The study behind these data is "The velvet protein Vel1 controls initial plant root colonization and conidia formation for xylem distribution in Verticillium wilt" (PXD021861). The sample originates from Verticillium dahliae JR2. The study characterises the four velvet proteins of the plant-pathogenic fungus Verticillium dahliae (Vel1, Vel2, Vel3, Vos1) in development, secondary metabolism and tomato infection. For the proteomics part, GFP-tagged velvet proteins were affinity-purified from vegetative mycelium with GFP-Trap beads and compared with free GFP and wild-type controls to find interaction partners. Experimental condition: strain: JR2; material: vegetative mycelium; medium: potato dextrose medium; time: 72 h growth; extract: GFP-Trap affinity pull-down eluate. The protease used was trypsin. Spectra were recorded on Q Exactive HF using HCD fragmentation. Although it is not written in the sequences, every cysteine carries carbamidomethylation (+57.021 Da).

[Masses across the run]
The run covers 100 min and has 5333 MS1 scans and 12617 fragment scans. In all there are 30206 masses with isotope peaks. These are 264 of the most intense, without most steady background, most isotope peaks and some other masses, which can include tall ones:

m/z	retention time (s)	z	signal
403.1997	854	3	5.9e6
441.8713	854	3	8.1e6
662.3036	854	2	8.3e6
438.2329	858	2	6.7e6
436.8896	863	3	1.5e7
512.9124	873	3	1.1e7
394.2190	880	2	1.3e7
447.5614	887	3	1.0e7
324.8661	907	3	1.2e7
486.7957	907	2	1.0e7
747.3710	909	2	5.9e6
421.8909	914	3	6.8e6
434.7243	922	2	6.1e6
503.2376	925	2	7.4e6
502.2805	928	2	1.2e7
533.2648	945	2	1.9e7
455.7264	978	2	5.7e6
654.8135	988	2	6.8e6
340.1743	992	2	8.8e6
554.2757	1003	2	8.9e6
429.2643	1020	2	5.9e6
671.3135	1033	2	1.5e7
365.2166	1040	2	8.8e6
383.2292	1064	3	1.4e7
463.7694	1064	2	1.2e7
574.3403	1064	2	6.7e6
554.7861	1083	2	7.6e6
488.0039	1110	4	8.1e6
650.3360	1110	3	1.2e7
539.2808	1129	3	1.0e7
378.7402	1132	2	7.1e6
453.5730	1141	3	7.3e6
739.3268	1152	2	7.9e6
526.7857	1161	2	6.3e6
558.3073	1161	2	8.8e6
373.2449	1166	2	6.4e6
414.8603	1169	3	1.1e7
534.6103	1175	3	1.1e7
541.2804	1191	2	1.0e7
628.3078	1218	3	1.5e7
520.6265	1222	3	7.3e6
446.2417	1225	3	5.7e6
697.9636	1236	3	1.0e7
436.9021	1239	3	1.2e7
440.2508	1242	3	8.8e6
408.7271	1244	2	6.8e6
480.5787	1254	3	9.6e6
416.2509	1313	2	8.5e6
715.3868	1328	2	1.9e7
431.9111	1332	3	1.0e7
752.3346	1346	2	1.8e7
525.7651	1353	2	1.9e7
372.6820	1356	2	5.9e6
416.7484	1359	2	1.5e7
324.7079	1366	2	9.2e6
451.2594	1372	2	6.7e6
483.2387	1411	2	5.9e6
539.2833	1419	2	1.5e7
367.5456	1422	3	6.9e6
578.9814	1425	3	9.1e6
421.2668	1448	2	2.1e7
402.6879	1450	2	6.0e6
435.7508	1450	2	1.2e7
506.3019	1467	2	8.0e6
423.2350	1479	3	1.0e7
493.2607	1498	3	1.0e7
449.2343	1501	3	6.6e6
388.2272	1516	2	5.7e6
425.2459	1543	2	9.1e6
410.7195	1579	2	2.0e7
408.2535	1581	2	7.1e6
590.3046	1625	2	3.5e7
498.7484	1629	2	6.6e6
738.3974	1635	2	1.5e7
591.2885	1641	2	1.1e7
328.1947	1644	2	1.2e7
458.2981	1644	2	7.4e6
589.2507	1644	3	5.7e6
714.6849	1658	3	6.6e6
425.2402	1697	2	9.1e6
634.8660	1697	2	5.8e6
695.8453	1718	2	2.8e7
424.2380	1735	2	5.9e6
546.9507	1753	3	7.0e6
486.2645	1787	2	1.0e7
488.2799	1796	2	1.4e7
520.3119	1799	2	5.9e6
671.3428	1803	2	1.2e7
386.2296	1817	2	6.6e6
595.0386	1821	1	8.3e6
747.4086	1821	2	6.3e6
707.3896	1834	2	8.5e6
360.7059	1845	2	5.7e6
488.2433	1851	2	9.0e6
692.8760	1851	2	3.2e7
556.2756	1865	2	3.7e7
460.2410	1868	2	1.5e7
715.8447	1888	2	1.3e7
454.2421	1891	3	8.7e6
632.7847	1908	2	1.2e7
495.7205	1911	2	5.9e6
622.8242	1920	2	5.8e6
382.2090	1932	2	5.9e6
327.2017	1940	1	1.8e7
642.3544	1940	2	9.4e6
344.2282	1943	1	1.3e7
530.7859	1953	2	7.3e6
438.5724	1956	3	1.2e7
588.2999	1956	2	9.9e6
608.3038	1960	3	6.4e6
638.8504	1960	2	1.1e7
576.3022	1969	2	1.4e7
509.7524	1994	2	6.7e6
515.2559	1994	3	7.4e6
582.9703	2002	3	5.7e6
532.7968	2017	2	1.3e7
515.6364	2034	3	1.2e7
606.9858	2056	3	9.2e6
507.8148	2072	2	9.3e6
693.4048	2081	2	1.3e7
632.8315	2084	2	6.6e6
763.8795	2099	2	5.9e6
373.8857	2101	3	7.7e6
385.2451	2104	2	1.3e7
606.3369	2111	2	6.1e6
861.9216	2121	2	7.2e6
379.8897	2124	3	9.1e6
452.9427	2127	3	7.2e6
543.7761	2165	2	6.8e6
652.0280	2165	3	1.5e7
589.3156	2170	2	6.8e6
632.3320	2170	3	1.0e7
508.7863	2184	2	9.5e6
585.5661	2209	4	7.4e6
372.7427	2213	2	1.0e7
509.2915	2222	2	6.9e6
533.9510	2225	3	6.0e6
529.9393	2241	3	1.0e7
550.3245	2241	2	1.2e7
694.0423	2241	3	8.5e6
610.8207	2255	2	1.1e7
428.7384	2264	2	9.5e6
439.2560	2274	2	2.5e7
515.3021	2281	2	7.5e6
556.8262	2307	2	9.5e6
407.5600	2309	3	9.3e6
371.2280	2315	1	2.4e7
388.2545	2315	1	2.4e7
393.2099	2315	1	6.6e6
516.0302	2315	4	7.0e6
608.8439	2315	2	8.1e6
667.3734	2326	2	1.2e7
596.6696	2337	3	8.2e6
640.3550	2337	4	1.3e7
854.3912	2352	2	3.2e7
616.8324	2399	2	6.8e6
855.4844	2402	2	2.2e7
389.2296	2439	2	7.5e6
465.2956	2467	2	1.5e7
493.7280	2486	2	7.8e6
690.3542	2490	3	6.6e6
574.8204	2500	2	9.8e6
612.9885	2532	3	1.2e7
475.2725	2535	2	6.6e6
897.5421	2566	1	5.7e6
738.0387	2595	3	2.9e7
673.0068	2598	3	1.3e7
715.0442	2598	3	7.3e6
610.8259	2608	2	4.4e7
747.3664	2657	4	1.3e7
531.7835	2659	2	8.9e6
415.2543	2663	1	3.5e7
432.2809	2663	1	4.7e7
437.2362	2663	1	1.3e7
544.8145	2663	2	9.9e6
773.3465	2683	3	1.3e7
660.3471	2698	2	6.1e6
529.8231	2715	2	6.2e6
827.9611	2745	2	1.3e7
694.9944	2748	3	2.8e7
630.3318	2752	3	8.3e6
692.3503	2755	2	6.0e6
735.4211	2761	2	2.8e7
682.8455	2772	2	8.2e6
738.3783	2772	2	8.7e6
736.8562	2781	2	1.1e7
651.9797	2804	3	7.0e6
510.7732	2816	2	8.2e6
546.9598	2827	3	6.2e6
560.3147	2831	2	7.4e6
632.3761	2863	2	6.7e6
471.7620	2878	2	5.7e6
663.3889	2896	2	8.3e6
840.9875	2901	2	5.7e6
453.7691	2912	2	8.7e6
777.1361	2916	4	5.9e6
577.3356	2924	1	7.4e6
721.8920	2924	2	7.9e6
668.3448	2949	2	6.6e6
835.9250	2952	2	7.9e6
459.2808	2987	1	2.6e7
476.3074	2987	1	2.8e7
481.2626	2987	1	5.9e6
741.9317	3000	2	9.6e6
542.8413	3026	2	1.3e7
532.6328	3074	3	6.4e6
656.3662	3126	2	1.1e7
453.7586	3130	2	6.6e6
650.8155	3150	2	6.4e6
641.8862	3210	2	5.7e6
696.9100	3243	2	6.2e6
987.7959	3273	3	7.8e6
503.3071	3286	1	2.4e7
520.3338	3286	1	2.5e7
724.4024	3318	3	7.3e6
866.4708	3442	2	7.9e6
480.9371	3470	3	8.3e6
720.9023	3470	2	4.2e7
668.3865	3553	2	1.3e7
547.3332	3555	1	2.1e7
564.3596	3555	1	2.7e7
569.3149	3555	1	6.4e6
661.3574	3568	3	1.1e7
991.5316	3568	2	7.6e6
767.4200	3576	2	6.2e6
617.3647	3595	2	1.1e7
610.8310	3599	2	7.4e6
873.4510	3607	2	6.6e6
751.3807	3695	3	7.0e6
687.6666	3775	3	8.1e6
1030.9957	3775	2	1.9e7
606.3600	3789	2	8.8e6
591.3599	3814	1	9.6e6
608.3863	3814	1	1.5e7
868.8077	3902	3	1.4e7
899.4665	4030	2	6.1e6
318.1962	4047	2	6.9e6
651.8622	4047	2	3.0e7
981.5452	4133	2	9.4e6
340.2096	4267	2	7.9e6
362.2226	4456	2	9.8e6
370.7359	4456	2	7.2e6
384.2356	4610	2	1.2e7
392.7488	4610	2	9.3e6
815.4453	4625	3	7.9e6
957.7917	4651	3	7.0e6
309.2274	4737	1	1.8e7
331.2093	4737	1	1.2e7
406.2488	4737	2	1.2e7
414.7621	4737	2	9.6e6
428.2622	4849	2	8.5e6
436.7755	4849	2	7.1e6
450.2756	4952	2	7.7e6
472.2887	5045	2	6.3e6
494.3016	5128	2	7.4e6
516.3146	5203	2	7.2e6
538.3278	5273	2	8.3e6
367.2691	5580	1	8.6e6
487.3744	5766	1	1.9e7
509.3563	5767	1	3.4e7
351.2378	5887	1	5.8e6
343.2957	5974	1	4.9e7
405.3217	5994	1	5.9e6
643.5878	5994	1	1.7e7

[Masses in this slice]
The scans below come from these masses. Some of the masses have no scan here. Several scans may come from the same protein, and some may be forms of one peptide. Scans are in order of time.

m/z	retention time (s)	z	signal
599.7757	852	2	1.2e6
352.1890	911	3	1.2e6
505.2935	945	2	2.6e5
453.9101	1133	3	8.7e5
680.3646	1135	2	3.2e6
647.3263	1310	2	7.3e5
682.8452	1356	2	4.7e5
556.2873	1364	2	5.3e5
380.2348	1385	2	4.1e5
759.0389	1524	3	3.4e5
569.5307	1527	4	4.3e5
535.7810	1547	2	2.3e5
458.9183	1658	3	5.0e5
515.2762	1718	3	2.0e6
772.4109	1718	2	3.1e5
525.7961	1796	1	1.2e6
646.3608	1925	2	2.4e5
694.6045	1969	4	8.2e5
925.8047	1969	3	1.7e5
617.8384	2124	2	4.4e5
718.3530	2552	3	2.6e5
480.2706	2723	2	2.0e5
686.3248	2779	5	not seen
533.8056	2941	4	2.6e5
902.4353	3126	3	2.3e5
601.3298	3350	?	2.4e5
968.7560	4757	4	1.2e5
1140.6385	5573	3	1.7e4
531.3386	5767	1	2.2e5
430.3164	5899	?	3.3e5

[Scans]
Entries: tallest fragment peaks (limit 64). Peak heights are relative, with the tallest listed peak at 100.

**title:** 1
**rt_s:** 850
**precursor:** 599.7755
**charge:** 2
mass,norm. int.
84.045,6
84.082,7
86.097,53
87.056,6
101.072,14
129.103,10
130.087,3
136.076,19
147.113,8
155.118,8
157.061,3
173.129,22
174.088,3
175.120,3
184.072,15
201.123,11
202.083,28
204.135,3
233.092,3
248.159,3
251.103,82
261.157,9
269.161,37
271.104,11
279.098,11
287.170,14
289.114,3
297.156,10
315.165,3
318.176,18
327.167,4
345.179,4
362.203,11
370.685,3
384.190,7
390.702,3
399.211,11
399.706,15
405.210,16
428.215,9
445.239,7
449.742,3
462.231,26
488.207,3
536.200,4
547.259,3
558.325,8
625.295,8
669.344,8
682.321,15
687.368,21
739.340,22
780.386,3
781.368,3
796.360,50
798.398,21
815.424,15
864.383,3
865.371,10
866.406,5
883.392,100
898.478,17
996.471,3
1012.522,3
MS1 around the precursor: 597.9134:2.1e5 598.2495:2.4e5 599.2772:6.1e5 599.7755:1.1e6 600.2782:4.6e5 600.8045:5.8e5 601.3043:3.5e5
Assigned peaks: no ion series assigned
Peptide matches: none found

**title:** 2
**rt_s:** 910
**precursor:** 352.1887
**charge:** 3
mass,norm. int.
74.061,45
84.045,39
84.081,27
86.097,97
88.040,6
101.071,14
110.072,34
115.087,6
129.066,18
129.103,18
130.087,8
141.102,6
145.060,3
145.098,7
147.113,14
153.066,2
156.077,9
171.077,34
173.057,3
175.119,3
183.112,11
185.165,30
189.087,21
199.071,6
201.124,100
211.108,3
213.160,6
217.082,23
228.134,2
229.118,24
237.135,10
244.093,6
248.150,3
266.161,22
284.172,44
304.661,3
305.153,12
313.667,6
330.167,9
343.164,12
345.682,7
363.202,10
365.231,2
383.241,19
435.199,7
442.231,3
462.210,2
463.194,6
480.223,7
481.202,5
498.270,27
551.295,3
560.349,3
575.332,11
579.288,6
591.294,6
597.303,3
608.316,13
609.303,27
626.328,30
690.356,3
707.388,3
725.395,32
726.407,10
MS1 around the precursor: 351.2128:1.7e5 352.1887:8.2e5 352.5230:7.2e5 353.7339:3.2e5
Assigned peaks:
74.061,y1++
84.045,Q-NH3 immonium
84.081,K-NH3 immonium
86.097,L/I immonium
88.040,D immonium
101.071,Q immonium
110.072,H immonium
129.103,y1-H2O
130.087,y1-NH3
147.113,y1
185.165,IV-CO internal
189.087,a2
199.071,b2-H2O
201.124,DI-CO internal
213.160,IV internal
217.082,b2
228.134,VQ internal
229.118,DI internal
237.135,VH internal
244.093,QD internal
266.161,y2-H2O
284.172,y2
304.661,y5-H2O++
305.153,y5-NH3++
313.667,y5++
330.167,b3
343.164,VQD internal
363.202,y6++
365.231,y3-H2O
383.241,y3
442.231,VQDV internal
480.223,QDVH internal
498.270,y4
608.316,y5-H2O
609.303,y5-NH3
626.328,y5
707.388,y6-H2O
725.395,y6
Peptide matches: {"TDIVQDVHK": "secure"}

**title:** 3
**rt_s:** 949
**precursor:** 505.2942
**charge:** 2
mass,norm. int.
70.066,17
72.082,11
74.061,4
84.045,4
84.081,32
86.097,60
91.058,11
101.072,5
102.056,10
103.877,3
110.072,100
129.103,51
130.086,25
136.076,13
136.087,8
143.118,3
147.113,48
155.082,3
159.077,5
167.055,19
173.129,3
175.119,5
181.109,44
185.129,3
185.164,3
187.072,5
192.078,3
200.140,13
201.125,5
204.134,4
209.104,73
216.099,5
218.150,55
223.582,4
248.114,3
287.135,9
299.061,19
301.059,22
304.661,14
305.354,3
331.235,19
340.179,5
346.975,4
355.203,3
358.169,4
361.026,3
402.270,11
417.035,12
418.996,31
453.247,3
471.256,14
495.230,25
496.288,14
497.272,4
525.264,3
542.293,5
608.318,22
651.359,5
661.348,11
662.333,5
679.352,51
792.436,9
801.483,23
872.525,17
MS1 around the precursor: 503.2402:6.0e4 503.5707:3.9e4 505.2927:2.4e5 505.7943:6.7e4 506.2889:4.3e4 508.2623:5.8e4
Assigned peaks:
74.061,T immonium
84.081,K-NH3 immonium
86.097,L/I immonium
110.072,H immonium
129.103,y1-H2O
130.086,y1-NH3
147.113,y1
181.109,a2
185.129,AL internal
200.140,y2-H2O
201.125,y2-NH3
209.104,b2
216.099,TN internal
218.150,y2
287.135,ATN internal
304.661,b6++
331.235,y3
340.179,b7++
358.169,ATNA internal
402.270,y4
495.230,b5
496.288,precursor-H2O++
608.318,b6
651.359,a7
661.348,b7-H2O
679.352,b7
792.436,b8
801.483,y8
872.525,y9
Peptide matches: {"HATNALALAK": "secure"}

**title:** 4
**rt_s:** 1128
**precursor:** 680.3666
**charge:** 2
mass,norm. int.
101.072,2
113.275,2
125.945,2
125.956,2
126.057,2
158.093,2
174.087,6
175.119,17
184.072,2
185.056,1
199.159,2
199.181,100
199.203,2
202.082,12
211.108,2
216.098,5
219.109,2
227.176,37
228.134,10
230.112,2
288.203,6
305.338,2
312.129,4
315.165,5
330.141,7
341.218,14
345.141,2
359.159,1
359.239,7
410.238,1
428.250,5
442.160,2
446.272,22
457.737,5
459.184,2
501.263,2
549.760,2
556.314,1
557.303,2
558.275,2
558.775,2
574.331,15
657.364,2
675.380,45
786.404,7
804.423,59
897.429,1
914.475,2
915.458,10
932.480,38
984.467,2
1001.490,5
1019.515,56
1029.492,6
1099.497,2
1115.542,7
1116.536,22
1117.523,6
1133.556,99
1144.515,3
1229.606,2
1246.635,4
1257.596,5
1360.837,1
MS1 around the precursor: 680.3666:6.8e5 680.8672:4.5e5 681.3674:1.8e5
Assigned peaks:
101.072,Q immonium
158.093,y1-NH3
174.087,NS-CO internal
175.119,y1
184.072,NS-H2O internal
199.181,a2
202.082,NS internal
216.098,SQ internal
227.176,b2
228.134,IN internal
230.112,TQ internal
288.203,y2
312.129,NSQ-H2O internal
315.165,INS internal
330.141,NSQ internal
341.218,b3
345.141,SQE internal
359.159,QET internal
359.239,y3
410.238,b4-H2O
428.250,b4
446.272,y4
457.737,y8-H2O++
459.184,NSQE internal
556.314,b5
557.303,y5-NH3
558.275,y10-H2O++
558.775,y10-NH3++
574.331,y5
657.364,y6-H2O
675.380,y6
786.404,b7
804.423,y7
897.429,b8-NH3
915.458,y8-NH3
932.480,y8
984.467,b9-NH3
1001.490,b9
1019.515,y9
1115.542,y10-H2O
1116.536,y10-NH3
1133.556,y10
1229.606,y11-NH3
1246.635,y11
Peptide matches: {"LINSQETQSAIR": "secure"}

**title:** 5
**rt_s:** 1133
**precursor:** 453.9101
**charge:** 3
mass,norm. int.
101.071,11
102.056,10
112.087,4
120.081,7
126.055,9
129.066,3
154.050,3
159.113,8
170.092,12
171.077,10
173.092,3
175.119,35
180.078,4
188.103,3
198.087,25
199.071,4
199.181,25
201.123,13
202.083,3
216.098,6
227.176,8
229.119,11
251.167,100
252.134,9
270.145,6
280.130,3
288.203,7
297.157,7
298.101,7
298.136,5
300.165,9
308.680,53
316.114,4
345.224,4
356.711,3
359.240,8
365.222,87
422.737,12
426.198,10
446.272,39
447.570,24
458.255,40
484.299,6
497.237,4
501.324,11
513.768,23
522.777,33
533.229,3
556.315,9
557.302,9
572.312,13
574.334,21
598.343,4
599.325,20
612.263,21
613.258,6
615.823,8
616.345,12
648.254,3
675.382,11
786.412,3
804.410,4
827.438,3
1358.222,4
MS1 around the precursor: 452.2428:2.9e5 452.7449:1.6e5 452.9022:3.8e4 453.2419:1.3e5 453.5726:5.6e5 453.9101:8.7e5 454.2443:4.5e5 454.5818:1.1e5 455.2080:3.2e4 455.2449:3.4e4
The same neutral mass as scan 4, at another charge and at about the same time. Recurring here: that scan's b7, y1, y2, y3, y4, y5, y6 and y7.
Assigned peaks:
101.071,Q immonium
102.056,E immonium
112.087,R-NH3 immonium
175.119,y1
199.181,a2
227.176,b2
288.203,y2
359.240,y3
446.272,y4
556.315,b5
557.302,y5-NH3
574.334,y5
675.382,y6
786.412,b7
804.410,y7
Peptide matches: {"LINSQETQSAIR": "probable"}

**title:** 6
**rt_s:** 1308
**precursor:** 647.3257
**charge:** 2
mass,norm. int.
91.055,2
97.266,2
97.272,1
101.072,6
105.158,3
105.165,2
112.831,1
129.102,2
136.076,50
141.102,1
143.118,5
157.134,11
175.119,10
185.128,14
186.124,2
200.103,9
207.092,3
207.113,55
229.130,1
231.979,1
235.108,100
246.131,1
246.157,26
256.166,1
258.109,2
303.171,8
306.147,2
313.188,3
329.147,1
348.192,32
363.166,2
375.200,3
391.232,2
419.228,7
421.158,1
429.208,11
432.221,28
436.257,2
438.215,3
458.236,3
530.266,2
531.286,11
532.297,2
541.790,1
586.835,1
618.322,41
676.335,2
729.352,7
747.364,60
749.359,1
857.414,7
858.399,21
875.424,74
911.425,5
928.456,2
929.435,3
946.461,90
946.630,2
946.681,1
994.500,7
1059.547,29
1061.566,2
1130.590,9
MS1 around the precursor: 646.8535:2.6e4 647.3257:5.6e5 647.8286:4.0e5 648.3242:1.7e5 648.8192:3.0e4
Assigned peaks:
101.072,Q immonium
136.076,Y immonium
157.134,AL-CO internal
175.119,y1
185.128,AL internal
200.103,AQ internal
207.113,a2
229.130,y2-NH3
235.108,b2
246.157,y2
256.166,ALA internal
258.109,QE internal
313.188,LAQ internal
329.147,AQE internal
348.192,b3
375.200,y3
391.232,a4
419.228,b4
429.208,y8-H2O++
432.221,y4
438.215,y8++
531.286,y5
618.322,y6
676.335,b6
729.352,y7-H2O
747.364,y7
857.414,y8-H2O
858.399,y8-NH3
875.424,y8
928.456,y9-H2O
929.435,y9-NH3
946.461,y9
1059.547,y10
1130.590,y11
Peptide matches: {"YALAQESVGEAR": "secure"}

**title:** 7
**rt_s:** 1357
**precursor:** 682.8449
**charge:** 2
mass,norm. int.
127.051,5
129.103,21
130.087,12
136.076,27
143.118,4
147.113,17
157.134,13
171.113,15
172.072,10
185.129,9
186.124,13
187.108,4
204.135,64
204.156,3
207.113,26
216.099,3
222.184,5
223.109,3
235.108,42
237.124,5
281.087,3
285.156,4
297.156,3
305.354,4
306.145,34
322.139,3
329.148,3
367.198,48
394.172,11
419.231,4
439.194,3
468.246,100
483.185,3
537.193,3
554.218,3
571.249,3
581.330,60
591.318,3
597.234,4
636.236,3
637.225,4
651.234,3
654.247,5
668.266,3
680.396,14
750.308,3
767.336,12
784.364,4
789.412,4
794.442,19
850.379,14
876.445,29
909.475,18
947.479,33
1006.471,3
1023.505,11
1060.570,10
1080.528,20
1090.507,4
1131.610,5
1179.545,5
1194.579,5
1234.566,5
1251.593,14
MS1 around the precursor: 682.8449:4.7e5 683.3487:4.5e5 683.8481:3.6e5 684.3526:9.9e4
Assigned peaks:
129.103,y1-H2O
130.087,y1-NH3
136.076,Y immonium
143.118,a2
147.113,y1
171.113,b2
172.072,GN internal
186.124,y2-H2O
187.108,y2-NH3
204.135,y2
285.156,b3
322.139,TYG internal
329.148,DNV internal
367.198,y3
439.194,b5-NH3
468.246,y4
554.218,b6-NH3
571.249,b6
581.330,y5
668.266,b7-NH3
680.396,y6
767.336,b8-NH3
784.364,b8
794.442,y7
909.475,y8
1023.505,y9
1080.528,y10
1194.579,y11
1234.566,y12-NH3
1251.593,y12
Peptide matches: {"LGNGNDNVITYGK": "secure"}

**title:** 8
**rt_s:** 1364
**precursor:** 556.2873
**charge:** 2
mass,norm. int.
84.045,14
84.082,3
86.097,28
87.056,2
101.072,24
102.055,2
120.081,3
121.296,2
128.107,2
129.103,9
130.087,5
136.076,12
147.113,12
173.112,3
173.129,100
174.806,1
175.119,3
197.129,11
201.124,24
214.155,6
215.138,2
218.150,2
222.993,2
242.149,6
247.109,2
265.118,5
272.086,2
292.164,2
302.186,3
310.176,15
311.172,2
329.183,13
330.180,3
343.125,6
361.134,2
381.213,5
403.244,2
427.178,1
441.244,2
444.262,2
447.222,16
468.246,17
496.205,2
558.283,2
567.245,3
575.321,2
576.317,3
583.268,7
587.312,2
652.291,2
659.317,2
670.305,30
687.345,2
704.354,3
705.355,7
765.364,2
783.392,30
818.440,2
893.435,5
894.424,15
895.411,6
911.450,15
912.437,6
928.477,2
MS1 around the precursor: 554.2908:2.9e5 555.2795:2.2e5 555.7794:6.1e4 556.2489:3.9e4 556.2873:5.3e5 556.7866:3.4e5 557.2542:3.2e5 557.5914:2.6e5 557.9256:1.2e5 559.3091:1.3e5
Assigned peaks:
84.045,Q-NH3 immonium
84.082,K-NH3 immonium
86.097,L/I immonium
101.072,Q immonium
129.103,y1-H2O
130.087,y1-NH3
136.076,Y immonium
147.113,y1
173.129,a2
201.124,b2
214.155,LQ-CO internal
242.149,LQ internal
292.164,y2-H2O
310.176,y2
311.172,b3-H2O
329.183,b3
361.134,SDSA internal
381.213,y3
447.222,y8-H2O++
468.246,y4
583.268,y5
652.291,y6-H2O
670.305,y6
783.392,y7
893.435,y8-H2O
894.424,y8-NH3
911.450,y8
Peptide matches: {"SLQLSDSAYK": "secure"}

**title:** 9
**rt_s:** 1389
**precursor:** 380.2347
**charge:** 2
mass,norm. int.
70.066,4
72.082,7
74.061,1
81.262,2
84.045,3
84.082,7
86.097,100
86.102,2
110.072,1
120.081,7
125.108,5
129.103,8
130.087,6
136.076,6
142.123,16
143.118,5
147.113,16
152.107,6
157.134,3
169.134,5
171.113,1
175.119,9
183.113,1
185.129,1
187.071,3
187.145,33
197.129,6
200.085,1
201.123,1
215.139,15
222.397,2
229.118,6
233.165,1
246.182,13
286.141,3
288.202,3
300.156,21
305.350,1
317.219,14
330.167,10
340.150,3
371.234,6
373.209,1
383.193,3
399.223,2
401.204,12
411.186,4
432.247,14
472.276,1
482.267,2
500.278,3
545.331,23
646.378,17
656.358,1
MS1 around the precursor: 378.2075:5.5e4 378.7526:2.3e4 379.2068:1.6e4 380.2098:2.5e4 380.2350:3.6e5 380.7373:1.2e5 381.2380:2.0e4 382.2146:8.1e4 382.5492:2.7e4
Assigned peaks:
72.082,V immonium
74.061,T immonium
84.082,K-NH3 immonium
86.097,L/I immonium
129.103,y1-H2O
130.087,y1-NH3
143.118,AV-CO internal
147.113,y1
171.113,AV internal
187.071,DA internal
187.145,a2
197.129,b2-H2O
201.123,LD-CO internal
215.139,b2
229.118,LD internal
246.182,y2
286.141,DAV internal
300.156,LDA internal
317.219,y3
330.167,TLD internal
399.223,LDAV internal
401.204,TLDA internal
432.247,y4
545.331,y5
646.378,y6
Peptide matches: {"LTLDAVK": "secure"}

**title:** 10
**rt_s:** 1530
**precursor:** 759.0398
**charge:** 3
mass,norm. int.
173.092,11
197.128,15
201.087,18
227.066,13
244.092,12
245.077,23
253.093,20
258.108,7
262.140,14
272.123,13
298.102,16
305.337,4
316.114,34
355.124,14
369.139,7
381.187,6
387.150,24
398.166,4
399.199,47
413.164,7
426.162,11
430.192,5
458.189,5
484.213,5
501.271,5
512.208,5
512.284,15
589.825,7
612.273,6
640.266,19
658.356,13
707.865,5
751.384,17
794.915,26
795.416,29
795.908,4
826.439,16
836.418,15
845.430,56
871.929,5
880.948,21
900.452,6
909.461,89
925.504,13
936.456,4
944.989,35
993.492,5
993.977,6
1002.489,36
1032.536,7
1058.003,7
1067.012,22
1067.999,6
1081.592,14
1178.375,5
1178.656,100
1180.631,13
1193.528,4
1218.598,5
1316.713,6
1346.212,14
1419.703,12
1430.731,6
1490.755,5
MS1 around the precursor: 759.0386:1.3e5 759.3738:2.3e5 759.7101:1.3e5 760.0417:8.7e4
Assigned peaks:
173.092,AT internal
201.087,AE internal
227.066,ED-H2O internal
244.092,DAG internal
245.077,ED internal
253.093,DH internal
262.140,y2
272.123,b3
298.102,AED-H2O internal
316.114,AED internal
369.139,b4-H2O
381.187,y3-H2O
387.150,b4
399.199,y3
430.192,a5
458.189,b5
512.284,y4
589.825,y11++
658.356,y12++
751.384,y14++
794.915,y15++
795.416,y15++ isotope
826.439,y7
836.418,y16-H2O++
845.430,y16++
871.929,y17-H2O++
880.948,y17++
900.452,y18-H2O++
909.461,y18++
925.504,y8
936.456,y19-NH3++
944.989,y19++
993.492,y20-H2O++
993.977,y20-NH3++
1002.489,y20++
1058.003,y21-H2O++
1067.012,y21++
1081.592,y10
1178.656,y11
1430.731,y13
Peptide matches: {"AAEDAGATSADHPGVVSNILHDK": "secure"}

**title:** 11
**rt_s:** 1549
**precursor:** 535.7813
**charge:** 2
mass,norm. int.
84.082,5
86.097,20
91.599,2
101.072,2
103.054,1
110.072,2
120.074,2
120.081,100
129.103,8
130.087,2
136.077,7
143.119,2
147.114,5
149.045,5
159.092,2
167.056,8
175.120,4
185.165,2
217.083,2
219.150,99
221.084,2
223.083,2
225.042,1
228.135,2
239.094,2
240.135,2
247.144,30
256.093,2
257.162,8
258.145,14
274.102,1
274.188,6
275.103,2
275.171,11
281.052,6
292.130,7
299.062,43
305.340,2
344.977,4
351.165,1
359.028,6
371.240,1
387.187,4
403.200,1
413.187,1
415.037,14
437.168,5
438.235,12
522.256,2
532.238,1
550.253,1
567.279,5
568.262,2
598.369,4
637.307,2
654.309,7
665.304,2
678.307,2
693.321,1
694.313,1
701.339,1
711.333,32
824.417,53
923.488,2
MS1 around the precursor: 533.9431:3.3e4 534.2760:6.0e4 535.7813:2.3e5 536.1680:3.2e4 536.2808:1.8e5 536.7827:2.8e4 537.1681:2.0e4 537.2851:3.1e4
Assigned peaks:
84.082,K-NH3 immonium
86.097,L/I immonium
101.072,Q immonium
120.081,F immonium
129.103,y1-H2O
130.087,y1-NH3
136.077,Y immonium
147.114,y1
217.083,SE internal
219.150,a2
247.144,b2
256.093,GSE-H2O internal
257.162,y2-H2O
258.145,y2-NH3
274.102,GSE internal
275.171,y2
292.130,YQ internal
387.187,LGSE internal
437.168,GSEY internal
438.235,y3
550.253,y4-NH3
567.279,y4
654.309,y5
693.321,y6-H2O
711.333,y6
824.417,y7
923.488,y8
Peptide matches: {"FVLGSEYQK": "secure"}

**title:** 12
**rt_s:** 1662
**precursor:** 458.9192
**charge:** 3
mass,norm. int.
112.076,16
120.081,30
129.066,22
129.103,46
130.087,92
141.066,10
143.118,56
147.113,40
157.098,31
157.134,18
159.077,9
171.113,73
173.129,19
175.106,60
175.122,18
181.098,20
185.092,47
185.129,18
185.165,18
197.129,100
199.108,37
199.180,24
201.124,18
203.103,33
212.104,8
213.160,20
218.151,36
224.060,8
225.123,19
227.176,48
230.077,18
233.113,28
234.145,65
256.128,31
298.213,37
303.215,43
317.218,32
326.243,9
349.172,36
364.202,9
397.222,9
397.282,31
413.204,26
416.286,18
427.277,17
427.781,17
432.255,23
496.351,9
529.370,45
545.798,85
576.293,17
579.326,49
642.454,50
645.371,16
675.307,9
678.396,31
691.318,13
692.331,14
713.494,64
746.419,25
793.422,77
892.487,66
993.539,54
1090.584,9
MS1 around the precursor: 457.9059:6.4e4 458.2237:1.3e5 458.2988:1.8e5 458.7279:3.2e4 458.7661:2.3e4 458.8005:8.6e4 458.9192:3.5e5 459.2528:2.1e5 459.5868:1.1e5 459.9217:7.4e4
Assigned peaks:
120.081,F immonium
143.118,a2
171.113,b2
175.122,y1
303.215,y2
364.202,b4-H2O
413.204,PTVD internal
432.255,y3
545.798,y9++
579.326,y4
678.396,y5
793.422,y6
892.487,y7
993.539,y8
1090.584,y9
Peptide matches: {"LGNPTVDVFEKR": "secure"}
Likely co-fragmented peptide: TTAILVVAK (2+, m/z 458.30): y1 147.113, b2 203.103, y2 218.151, y3 317.218, y4 416.286, y5 529.370, y6 642.454, y7 713.494

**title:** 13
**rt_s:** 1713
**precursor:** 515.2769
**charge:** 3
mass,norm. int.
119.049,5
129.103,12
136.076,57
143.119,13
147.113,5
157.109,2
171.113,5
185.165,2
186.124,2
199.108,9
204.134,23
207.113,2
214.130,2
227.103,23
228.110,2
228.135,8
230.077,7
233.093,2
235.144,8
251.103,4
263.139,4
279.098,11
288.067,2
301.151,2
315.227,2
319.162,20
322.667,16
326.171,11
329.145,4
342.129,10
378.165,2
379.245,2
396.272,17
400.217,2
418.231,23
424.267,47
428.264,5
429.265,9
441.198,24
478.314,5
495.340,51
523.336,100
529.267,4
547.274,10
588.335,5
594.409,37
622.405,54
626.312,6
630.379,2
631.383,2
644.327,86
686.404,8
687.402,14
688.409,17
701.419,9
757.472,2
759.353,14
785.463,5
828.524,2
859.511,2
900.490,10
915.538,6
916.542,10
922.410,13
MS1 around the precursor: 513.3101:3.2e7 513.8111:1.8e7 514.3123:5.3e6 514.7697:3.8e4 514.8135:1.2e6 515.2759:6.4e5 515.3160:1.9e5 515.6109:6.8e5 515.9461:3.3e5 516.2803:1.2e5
Assigned peaks:
129.103,y1-H2O
136.076,Y immonium
147.113,y1
186.124,y2-H2O
199.108,PE-CO internal
204.134,y2
214.130,b2
227.103,PE internal
235.144,VY-CO internal
251.103,YD-CO internal
263.139,VY internal
279.098,YD internal
301.151,y3-H2O
319.162,y3
322.667,y6++
326.171,PEV internal
342.129,DPE internal
378.165,VYD internal
396.272,a4
400.217,y4-H2O
418.231,y4
424.267,b4
441.198,DPEV internal
495.340,a5
523.336,b5
529.267,y5-H2O
547.274,y5
594.409,a6
622.405,b6
626.312,y6-H2O
644.327,y6
757.472,a7
759.353,y7
785.463,b7
900.490,b8
922.410,y8
Peptide matches: {"RGPLVVYDPEVDGK": "secure"}

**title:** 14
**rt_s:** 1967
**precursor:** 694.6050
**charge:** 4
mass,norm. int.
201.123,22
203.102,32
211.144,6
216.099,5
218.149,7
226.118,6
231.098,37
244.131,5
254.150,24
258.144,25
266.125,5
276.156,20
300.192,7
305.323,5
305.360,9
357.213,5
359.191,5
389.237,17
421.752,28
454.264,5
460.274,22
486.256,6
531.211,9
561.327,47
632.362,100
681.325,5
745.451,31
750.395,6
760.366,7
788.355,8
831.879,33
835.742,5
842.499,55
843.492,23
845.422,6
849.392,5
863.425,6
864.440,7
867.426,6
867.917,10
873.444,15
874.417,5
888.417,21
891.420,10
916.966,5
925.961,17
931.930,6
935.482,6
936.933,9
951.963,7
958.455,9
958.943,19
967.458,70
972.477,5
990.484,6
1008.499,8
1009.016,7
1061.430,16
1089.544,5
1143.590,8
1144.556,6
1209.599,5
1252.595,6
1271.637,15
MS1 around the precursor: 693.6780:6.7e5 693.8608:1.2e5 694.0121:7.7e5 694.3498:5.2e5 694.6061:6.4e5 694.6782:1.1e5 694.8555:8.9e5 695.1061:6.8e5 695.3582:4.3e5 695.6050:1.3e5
Assigned peaks:
201.123,SL internal
211.144,PL internal
216.099,SQ internal
226.118,ATA-H2O internal
244.131,ATA internal
254.150,b3-H2O
258.144,y2-H2O
266.125,HQ internal
276.156,y2
357.213,LATA internal
359.191,b4
389.237,y3
421.752,y8++
454.264,PLATA internal
460.274,y4
561.327,y5
632.362,y6
745.451,y7
842.499,y8
845.422,b17++
874.417,y17-H2O++
951.963,y18++
958.455,b19-H2O++
958.943,b19-NH3++
967.458,b19++
1008.499,y19++
1143.590,y11
1271.637,y13
Peptide matches: {"ASLSSSQVLHQQHTGAGEDPLATALEK": "secure"}

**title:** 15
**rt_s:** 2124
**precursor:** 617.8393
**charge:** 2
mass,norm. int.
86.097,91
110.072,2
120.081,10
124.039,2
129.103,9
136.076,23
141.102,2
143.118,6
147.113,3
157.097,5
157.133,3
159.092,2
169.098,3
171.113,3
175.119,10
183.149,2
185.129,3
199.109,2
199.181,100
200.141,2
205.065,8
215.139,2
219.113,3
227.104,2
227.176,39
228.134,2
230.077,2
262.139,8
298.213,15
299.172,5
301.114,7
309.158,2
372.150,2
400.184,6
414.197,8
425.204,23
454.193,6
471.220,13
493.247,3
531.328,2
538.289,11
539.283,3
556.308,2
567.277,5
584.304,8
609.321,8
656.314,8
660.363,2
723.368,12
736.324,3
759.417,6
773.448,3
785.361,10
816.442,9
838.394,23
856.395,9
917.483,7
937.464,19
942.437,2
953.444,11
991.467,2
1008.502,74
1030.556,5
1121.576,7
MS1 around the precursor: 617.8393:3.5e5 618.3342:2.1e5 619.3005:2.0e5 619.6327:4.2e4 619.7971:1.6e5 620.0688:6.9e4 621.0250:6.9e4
Assigned peaks:
86.097,L/I immonium
129.103,y1-H2O
136.076,Y immonium
143.118,AV-CO internal
147.113,y1
157.133,IA-CO internal
171.113,AV internal
185.129,IA internal
199.181,a2
227.176,b2
230.077,DN internal
262.139,y2
298.213,b3
299.172,NAL internal
301.114,DNA internal
400.184,AVDN internal
414.197,DNAL internal
425.204,y3
538.289,y4
609.321,y5
723.368,y6
838.394,y7
937.464,y8
991.467,y9-NH3
1008.502,y9
1121.576,y10
Peptide matches: {"IIAVDNALYDK": "secure"}

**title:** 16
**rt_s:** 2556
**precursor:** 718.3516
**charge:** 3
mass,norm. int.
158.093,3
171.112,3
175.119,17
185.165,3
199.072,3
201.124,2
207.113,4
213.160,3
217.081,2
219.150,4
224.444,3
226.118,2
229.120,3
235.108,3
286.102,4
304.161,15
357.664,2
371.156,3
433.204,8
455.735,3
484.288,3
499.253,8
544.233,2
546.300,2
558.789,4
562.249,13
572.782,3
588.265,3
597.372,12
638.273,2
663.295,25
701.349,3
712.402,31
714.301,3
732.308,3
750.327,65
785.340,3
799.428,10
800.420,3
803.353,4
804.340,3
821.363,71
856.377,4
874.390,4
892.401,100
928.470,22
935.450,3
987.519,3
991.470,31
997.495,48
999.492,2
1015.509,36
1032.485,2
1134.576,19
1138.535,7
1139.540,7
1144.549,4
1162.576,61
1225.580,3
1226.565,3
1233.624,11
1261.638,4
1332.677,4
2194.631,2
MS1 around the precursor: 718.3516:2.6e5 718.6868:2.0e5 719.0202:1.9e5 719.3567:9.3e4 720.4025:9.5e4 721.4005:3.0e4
Assigned peaks:
158.093,y1-NH3
171.112,VA internal
175.119,y1
199.072,SE-H2O internal
201.124,DL-CO internal
207.113,SF-CO internal
217.081,SE internal
229.120,DL internal
235.108,SF internal
304.161,y2
433.204,y3
455.735,b8-H2O++
484.288,b4
499.253,b9-H2O++
544.233,y4-H2O
562.249,y4
572.782,b10-H2O++
597.372,b5
663.295,y5
712.402,b6
750.327,y6
799.428,b7
803.353,y7-H2O
804.340,y7-NH3
821.363,y7
874.390,y8-H2O
892.401,y8
928.470,b8
991.470,y9
997.495,b9-H2O
1015.509,b9
1134.576,a10
1138.535,y10
1139.540,y10 isotope
1162.576,b10
1225.580,y11
1261.638,b11
1332.677,b12
Peptide matches: {"VRDLLDSESFVAASTEEER": "secure"}

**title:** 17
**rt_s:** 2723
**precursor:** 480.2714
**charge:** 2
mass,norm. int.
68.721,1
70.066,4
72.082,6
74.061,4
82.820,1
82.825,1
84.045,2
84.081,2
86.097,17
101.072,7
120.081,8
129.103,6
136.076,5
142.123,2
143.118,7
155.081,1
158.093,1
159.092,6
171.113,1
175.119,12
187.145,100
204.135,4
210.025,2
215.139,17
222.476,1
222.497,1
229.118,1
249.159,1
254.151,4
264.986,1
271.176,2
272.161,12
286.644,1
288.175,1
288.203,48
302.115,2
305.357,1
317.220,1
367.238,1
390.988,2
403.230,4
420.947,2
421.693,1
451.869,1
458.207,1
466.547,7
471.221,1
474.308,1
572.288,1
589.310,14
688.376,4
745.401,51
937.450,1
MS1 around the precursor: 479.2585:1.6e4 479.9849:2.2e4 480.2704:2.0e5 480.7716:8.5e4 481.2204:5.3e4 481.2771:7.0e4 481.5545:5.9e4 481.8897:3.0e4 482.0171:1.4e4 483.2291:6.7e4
Assigned peaks:
72.082,V immonium
74.061,a1
86.097,L/I immonium
143.118,LG-CO internal
158.093,y1-NH3
159.092,W immonium
171.113,LG internal
175.119,y1
187.145,a2
215.139,b2
229.118,DL internal
254.151,b3-H2O
271.176,y2-NH3
272.161,b3
286.644,y4-NH3++
288.203,y2
302.115,WD internal
403.230,y3
458.207,GVWD internal
572.288,y4-NH3
589.310,y4
688.376,y5
745.401,y6
Peptide matches: {"TLGVWDLR": "secure"}

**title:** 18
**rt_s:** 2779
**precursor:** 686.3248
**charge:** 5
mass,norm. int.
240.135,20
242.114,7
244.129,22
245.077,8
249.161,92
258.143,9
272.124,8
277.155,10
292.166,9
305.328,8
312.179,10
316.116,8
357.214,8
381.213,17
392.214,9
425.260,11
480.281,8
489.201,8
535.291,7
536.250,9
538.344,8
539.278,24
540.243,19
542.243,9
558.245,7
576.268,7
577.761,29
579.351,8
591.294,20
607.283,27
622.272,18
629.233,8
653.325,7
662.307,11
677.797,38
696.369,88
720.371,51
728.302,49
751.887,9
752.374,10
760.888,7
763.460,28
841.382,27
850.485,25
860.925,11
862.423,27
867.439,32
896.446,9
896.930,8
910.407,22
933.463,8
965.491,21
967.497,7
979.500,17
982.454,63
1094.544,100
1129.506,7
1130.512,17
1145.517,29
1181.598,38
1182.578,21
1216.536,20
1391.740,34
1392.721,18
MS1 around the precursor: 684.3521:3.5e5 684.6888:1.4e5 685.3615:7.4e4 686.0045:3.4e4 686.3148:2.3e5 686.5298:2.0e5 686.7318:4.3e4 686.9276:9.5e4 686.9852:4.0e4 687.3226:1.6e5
Assigned peaks:
242.114,b3-H2O
272.124,AAE internal
312.179,y2
316.116,AED internal
425.260,y3
538.344,y4
539.278,y9-NH3++
542.243,PLSED internal
558.245,b7-H2O
576.268,b7
591.294,y10++
696.369,y12++
751.887,y13-H2O++
752.374,y13-NH3++
760.888,y13++
763.460,y6
850.485,y7
860.925,y15++
896.446,y16++
967.497,y18++
1094.544,y9
1181.598,y10
1391.740,y12
Peptide matches: {"STASTGALSAEDAASSSAAAAEEPLSEDSPQILHR": "probable"}

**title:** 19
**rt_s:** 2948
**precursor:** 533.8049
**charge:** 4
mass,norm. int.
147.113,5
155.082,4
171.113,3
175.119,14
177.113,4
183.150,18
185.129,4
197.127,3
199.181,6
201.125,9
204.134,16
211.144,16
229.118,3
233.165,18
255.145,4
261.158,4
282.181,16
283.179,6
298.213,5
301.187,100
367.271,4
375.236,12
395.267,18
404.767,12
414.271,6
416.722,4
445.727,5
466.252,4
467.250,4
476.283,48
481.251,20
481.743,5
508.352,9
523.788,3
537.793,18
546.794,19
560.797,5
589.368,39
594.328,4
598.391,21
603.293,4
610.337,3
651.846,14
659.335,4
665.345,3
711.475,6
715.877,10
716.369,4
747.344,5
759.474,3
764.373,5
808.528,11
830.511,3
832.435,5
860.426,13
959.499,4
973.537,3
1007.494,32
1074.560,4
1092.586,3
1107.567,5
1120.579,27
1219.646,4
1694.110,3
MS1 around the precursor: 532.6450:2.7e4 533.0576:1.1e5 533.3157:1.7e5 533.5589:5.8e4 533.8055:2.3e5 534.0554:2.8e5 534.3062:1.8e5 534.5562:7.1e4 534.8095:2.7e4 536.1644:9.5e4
Assigned peaks:
175.119,y1
298.213,ALI internal
375.236,y3
445.727,b9++
476.283,y4
481.251,b10++
537.793,b11++
589.368,y5
594.328,b12++
651.846,b13++
665.345,b7
715.877,b15++
759.474,y7
830.511,y8
1074.560,b11
Peptide matches: {"KAGVDHGPQALIDAGLLTSLR": "secure"}

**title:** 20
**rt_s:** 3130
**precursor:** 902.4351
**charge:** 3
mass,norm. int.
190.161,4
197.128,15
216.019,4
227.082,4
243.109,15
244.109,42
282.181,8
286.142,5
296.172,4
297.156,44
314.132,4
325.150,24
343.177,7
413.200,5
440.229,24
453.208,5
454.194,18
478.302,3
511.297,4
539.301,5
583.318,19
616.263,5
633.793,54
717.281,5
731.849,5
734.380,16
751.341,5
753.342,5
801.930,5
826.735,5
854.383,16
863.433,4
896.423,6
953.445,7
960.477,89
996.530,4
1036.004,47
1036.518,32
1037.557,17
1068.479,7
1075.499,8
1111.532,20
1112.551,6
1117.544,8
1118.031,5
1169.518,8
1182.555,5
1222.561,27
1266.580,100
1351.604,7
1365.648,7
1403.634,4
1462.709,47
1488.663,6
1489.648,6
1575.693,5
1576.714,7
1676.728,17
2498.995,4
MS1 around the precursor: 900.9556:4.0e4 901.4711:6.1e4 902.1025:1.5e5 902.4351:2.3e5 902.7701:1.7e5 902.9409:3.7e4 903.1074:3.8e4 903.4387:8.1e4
Assigned peaks: no ion series assigned
Peptide matches: no reliable match

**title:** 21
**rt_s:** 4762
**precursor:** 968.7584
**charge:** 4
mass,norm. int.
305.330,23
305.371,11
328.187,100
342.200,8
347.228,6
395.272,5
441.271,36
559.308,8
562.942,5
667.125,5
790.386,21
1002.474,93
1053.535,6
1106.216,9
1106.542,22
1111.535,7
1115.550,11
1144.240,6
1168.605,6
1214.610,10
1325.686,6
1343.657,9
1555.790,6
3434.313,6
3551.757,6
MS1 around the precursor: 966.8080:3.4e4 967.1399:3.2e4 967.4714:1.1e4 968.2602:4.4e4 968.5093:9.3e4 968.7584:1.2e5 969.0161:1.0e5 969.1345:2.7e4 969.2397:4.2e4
Assigned peaks:
328.187,b3
342.200,EVI internal
347.228,y3
441.271,b4
559.308,y5
790.386,y8
1002.474,y10
1106.216,y30+++
1106.542,y30+++ isotope
1115.550,y11
1214.610,y12
1343.657,y13
Peptide matches: {"DLVLIPIAFTSDHIETLYEIDKEVIPDSGSPDTVK via the M+2 peak": "probable"}

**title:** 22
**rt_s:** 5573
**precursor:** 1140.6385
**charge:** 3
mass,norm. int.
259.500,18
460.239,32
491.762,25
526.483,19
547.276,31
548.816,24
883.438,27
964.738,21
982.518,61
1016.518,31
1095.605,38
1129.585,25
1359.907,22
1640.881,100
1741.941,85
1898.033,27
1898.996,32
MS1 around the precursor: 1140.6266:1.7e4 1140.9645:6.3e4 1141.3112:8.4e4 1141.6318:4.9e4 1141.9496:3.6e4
Assigned peaks:
460.239,y4
491.762,b10++
547.276,y5
883.438,b9
982.518,b10
1016.518,y10
1095.605,b11
1129.585,y11
1640.881,y16
1741.941,y17
1898.033,y19
Peptide matches: {"DATKADAPLVLLSAGVGVTPLTSILDAVLASPESK": "probable"}

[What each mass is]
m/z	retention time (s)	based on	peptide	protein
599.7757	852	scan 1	unknown	-
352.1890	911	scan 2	TDIVQDVHK	Large ribosomal subunit protein uL4 C-terminal domain-containing protein (A0AA44WRC8)
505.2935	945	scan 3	HATNALALAK	O-acetylhomoserine aminocarboxypropyltransferase (A0A2J8F474)
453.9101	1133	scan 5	LINSQETQSAIR	Large ribosomal subunit protein uL4 C-terminal domain-containing protein (A0AA44WRC8)
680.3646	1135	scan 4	LINSQETQSAIR	Large ribosomal subunit protein uL4 C-terminal domain-containing protein (A0AA44WRC8)
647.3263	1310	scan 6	YALAQESVGEAR	BAR domain-containing protein (A0AA44WTI0)
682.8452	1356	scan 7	LGNGNDNVITYGK	CAP20 protein (A0A2J8C426)
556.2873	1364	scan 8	SLQLSDSAYK	CAP20 protein (A0A2J8C426)
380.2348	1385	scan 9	LTLDAVK	BAR domain-containing protein (A0AA44WTI0)
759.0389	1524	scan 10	AAEDAGATSADHPGVVSNILHDK	nitric oxide dioxygenase (A0A2J8EPV9)
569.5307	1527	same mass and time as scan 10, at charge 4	AAEDAGATSADHPGVVSNILHDK	nitric oxide dioxygenase (A0A2J8EPV9)
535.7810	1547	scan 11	FVLGSEYQK	Tyrosine--tRNA ligase (A0A444S4S3)
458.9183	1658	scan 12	LGNPTVDVFEKR	O-acetylhomoserine aminocarboxypropyltransferase (A0A2J8F474)
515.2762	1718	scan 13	RGPLVVYDPEVDGK	Large ribosomal subunit protein uL4 C-terminal domain-containing protein (A0AA44WRC8)
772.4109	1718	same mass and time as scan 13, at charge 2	RGPLVVYDPEVDGK	Large ribosomal subunit protein uL4 C-terminal domain-containing protein (A0AA44WRC8)
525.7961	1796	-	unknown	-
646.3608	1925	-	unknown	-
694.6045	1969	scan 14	ASLSSSQVLHQQHTGAGEDPLATALEK	BAR domain-containing protein (A0AA44WTI0)
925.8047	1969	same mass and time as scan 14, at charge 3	ASLSSSQVLHQQHTGAGEDPLATALEK	BAR domain-containing protein (A0AA44WTI0)
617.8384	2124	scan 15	IIAVDNALYDK	Probable electron transfer flavoprotein subunit alpha (A0A444S5G3)
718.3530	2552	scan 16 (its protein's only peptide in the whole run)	VRDLLDSESFVAASTEEER	Stress protein ORP150 (A0AA45AMW7) (rests on one peptide)
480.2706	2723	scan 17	TLGVWDLR	Histone-binding protein RBBP4-like N-terminal domain-containing protein (A0AA45APW8)
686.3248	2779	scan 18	STASTGALSAEDAASSSAAAAEEPLSEDSPQILHR	Globin-sensor domain-containing protein (A0AA44WUN3)
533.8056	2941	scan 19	KAGVDHGPQALIDAGLLTSLR	Arginase (A0AA44WH81)
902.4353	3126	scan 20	unknown	-
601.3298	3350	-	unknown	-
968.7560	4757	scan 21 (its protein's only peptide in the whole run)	DLVLIPIAFTSDHIETLYEIDKEVIPDSGSPDTVK via the M+2 peak	Ferrochelatase (A0A2J8DS59) (rests on one peptide)
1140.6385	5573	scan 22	DATKADAPLVLLSAGVGVTPLTSILDAVLASPESK	nitric oxide dioxygenase (A0A2J8EPV9)
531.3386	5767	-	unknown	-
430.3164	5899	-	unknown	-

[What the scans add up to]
- Scans 2, 4, 5 and 13: 3 peptides of Large ribosomal subunit protein uL4 C-terminal domain-containing protein (BJF96_g1347, A0AA44WRC8). These scans cover residues 952-960, 1126-1139 and 1216-1227 of its 1271 residues.
- Scans 3 and 12: 2 peptides of O-acetylhomoserine aminocarboxypropyltransferase (BJF96_g5027, A0A2J8F474). These scans cover residues 61-72 and 301-310 of its 458 residues.
- Scans 6, 9 and 14: 3 peptides of BAR domain-containing protein (BJF96_g115, A0AA44WTI0). These scans cover residues 131-169 and 207-213 of its 321 residues.
- Scans 7 and 8: 2 peptides of CAP20 protein (BJF96_g4915, A0A2J8C426). These scans cover residues 43-52 and 134-146 of its 184 residues.
- Scans 10 and 22: 2 peptides of nitric oxide dioxygenase (BJF96_g9975, A0A2J8EPV9). These scans cover residues 263-285 and 307-341 of its 459 residues.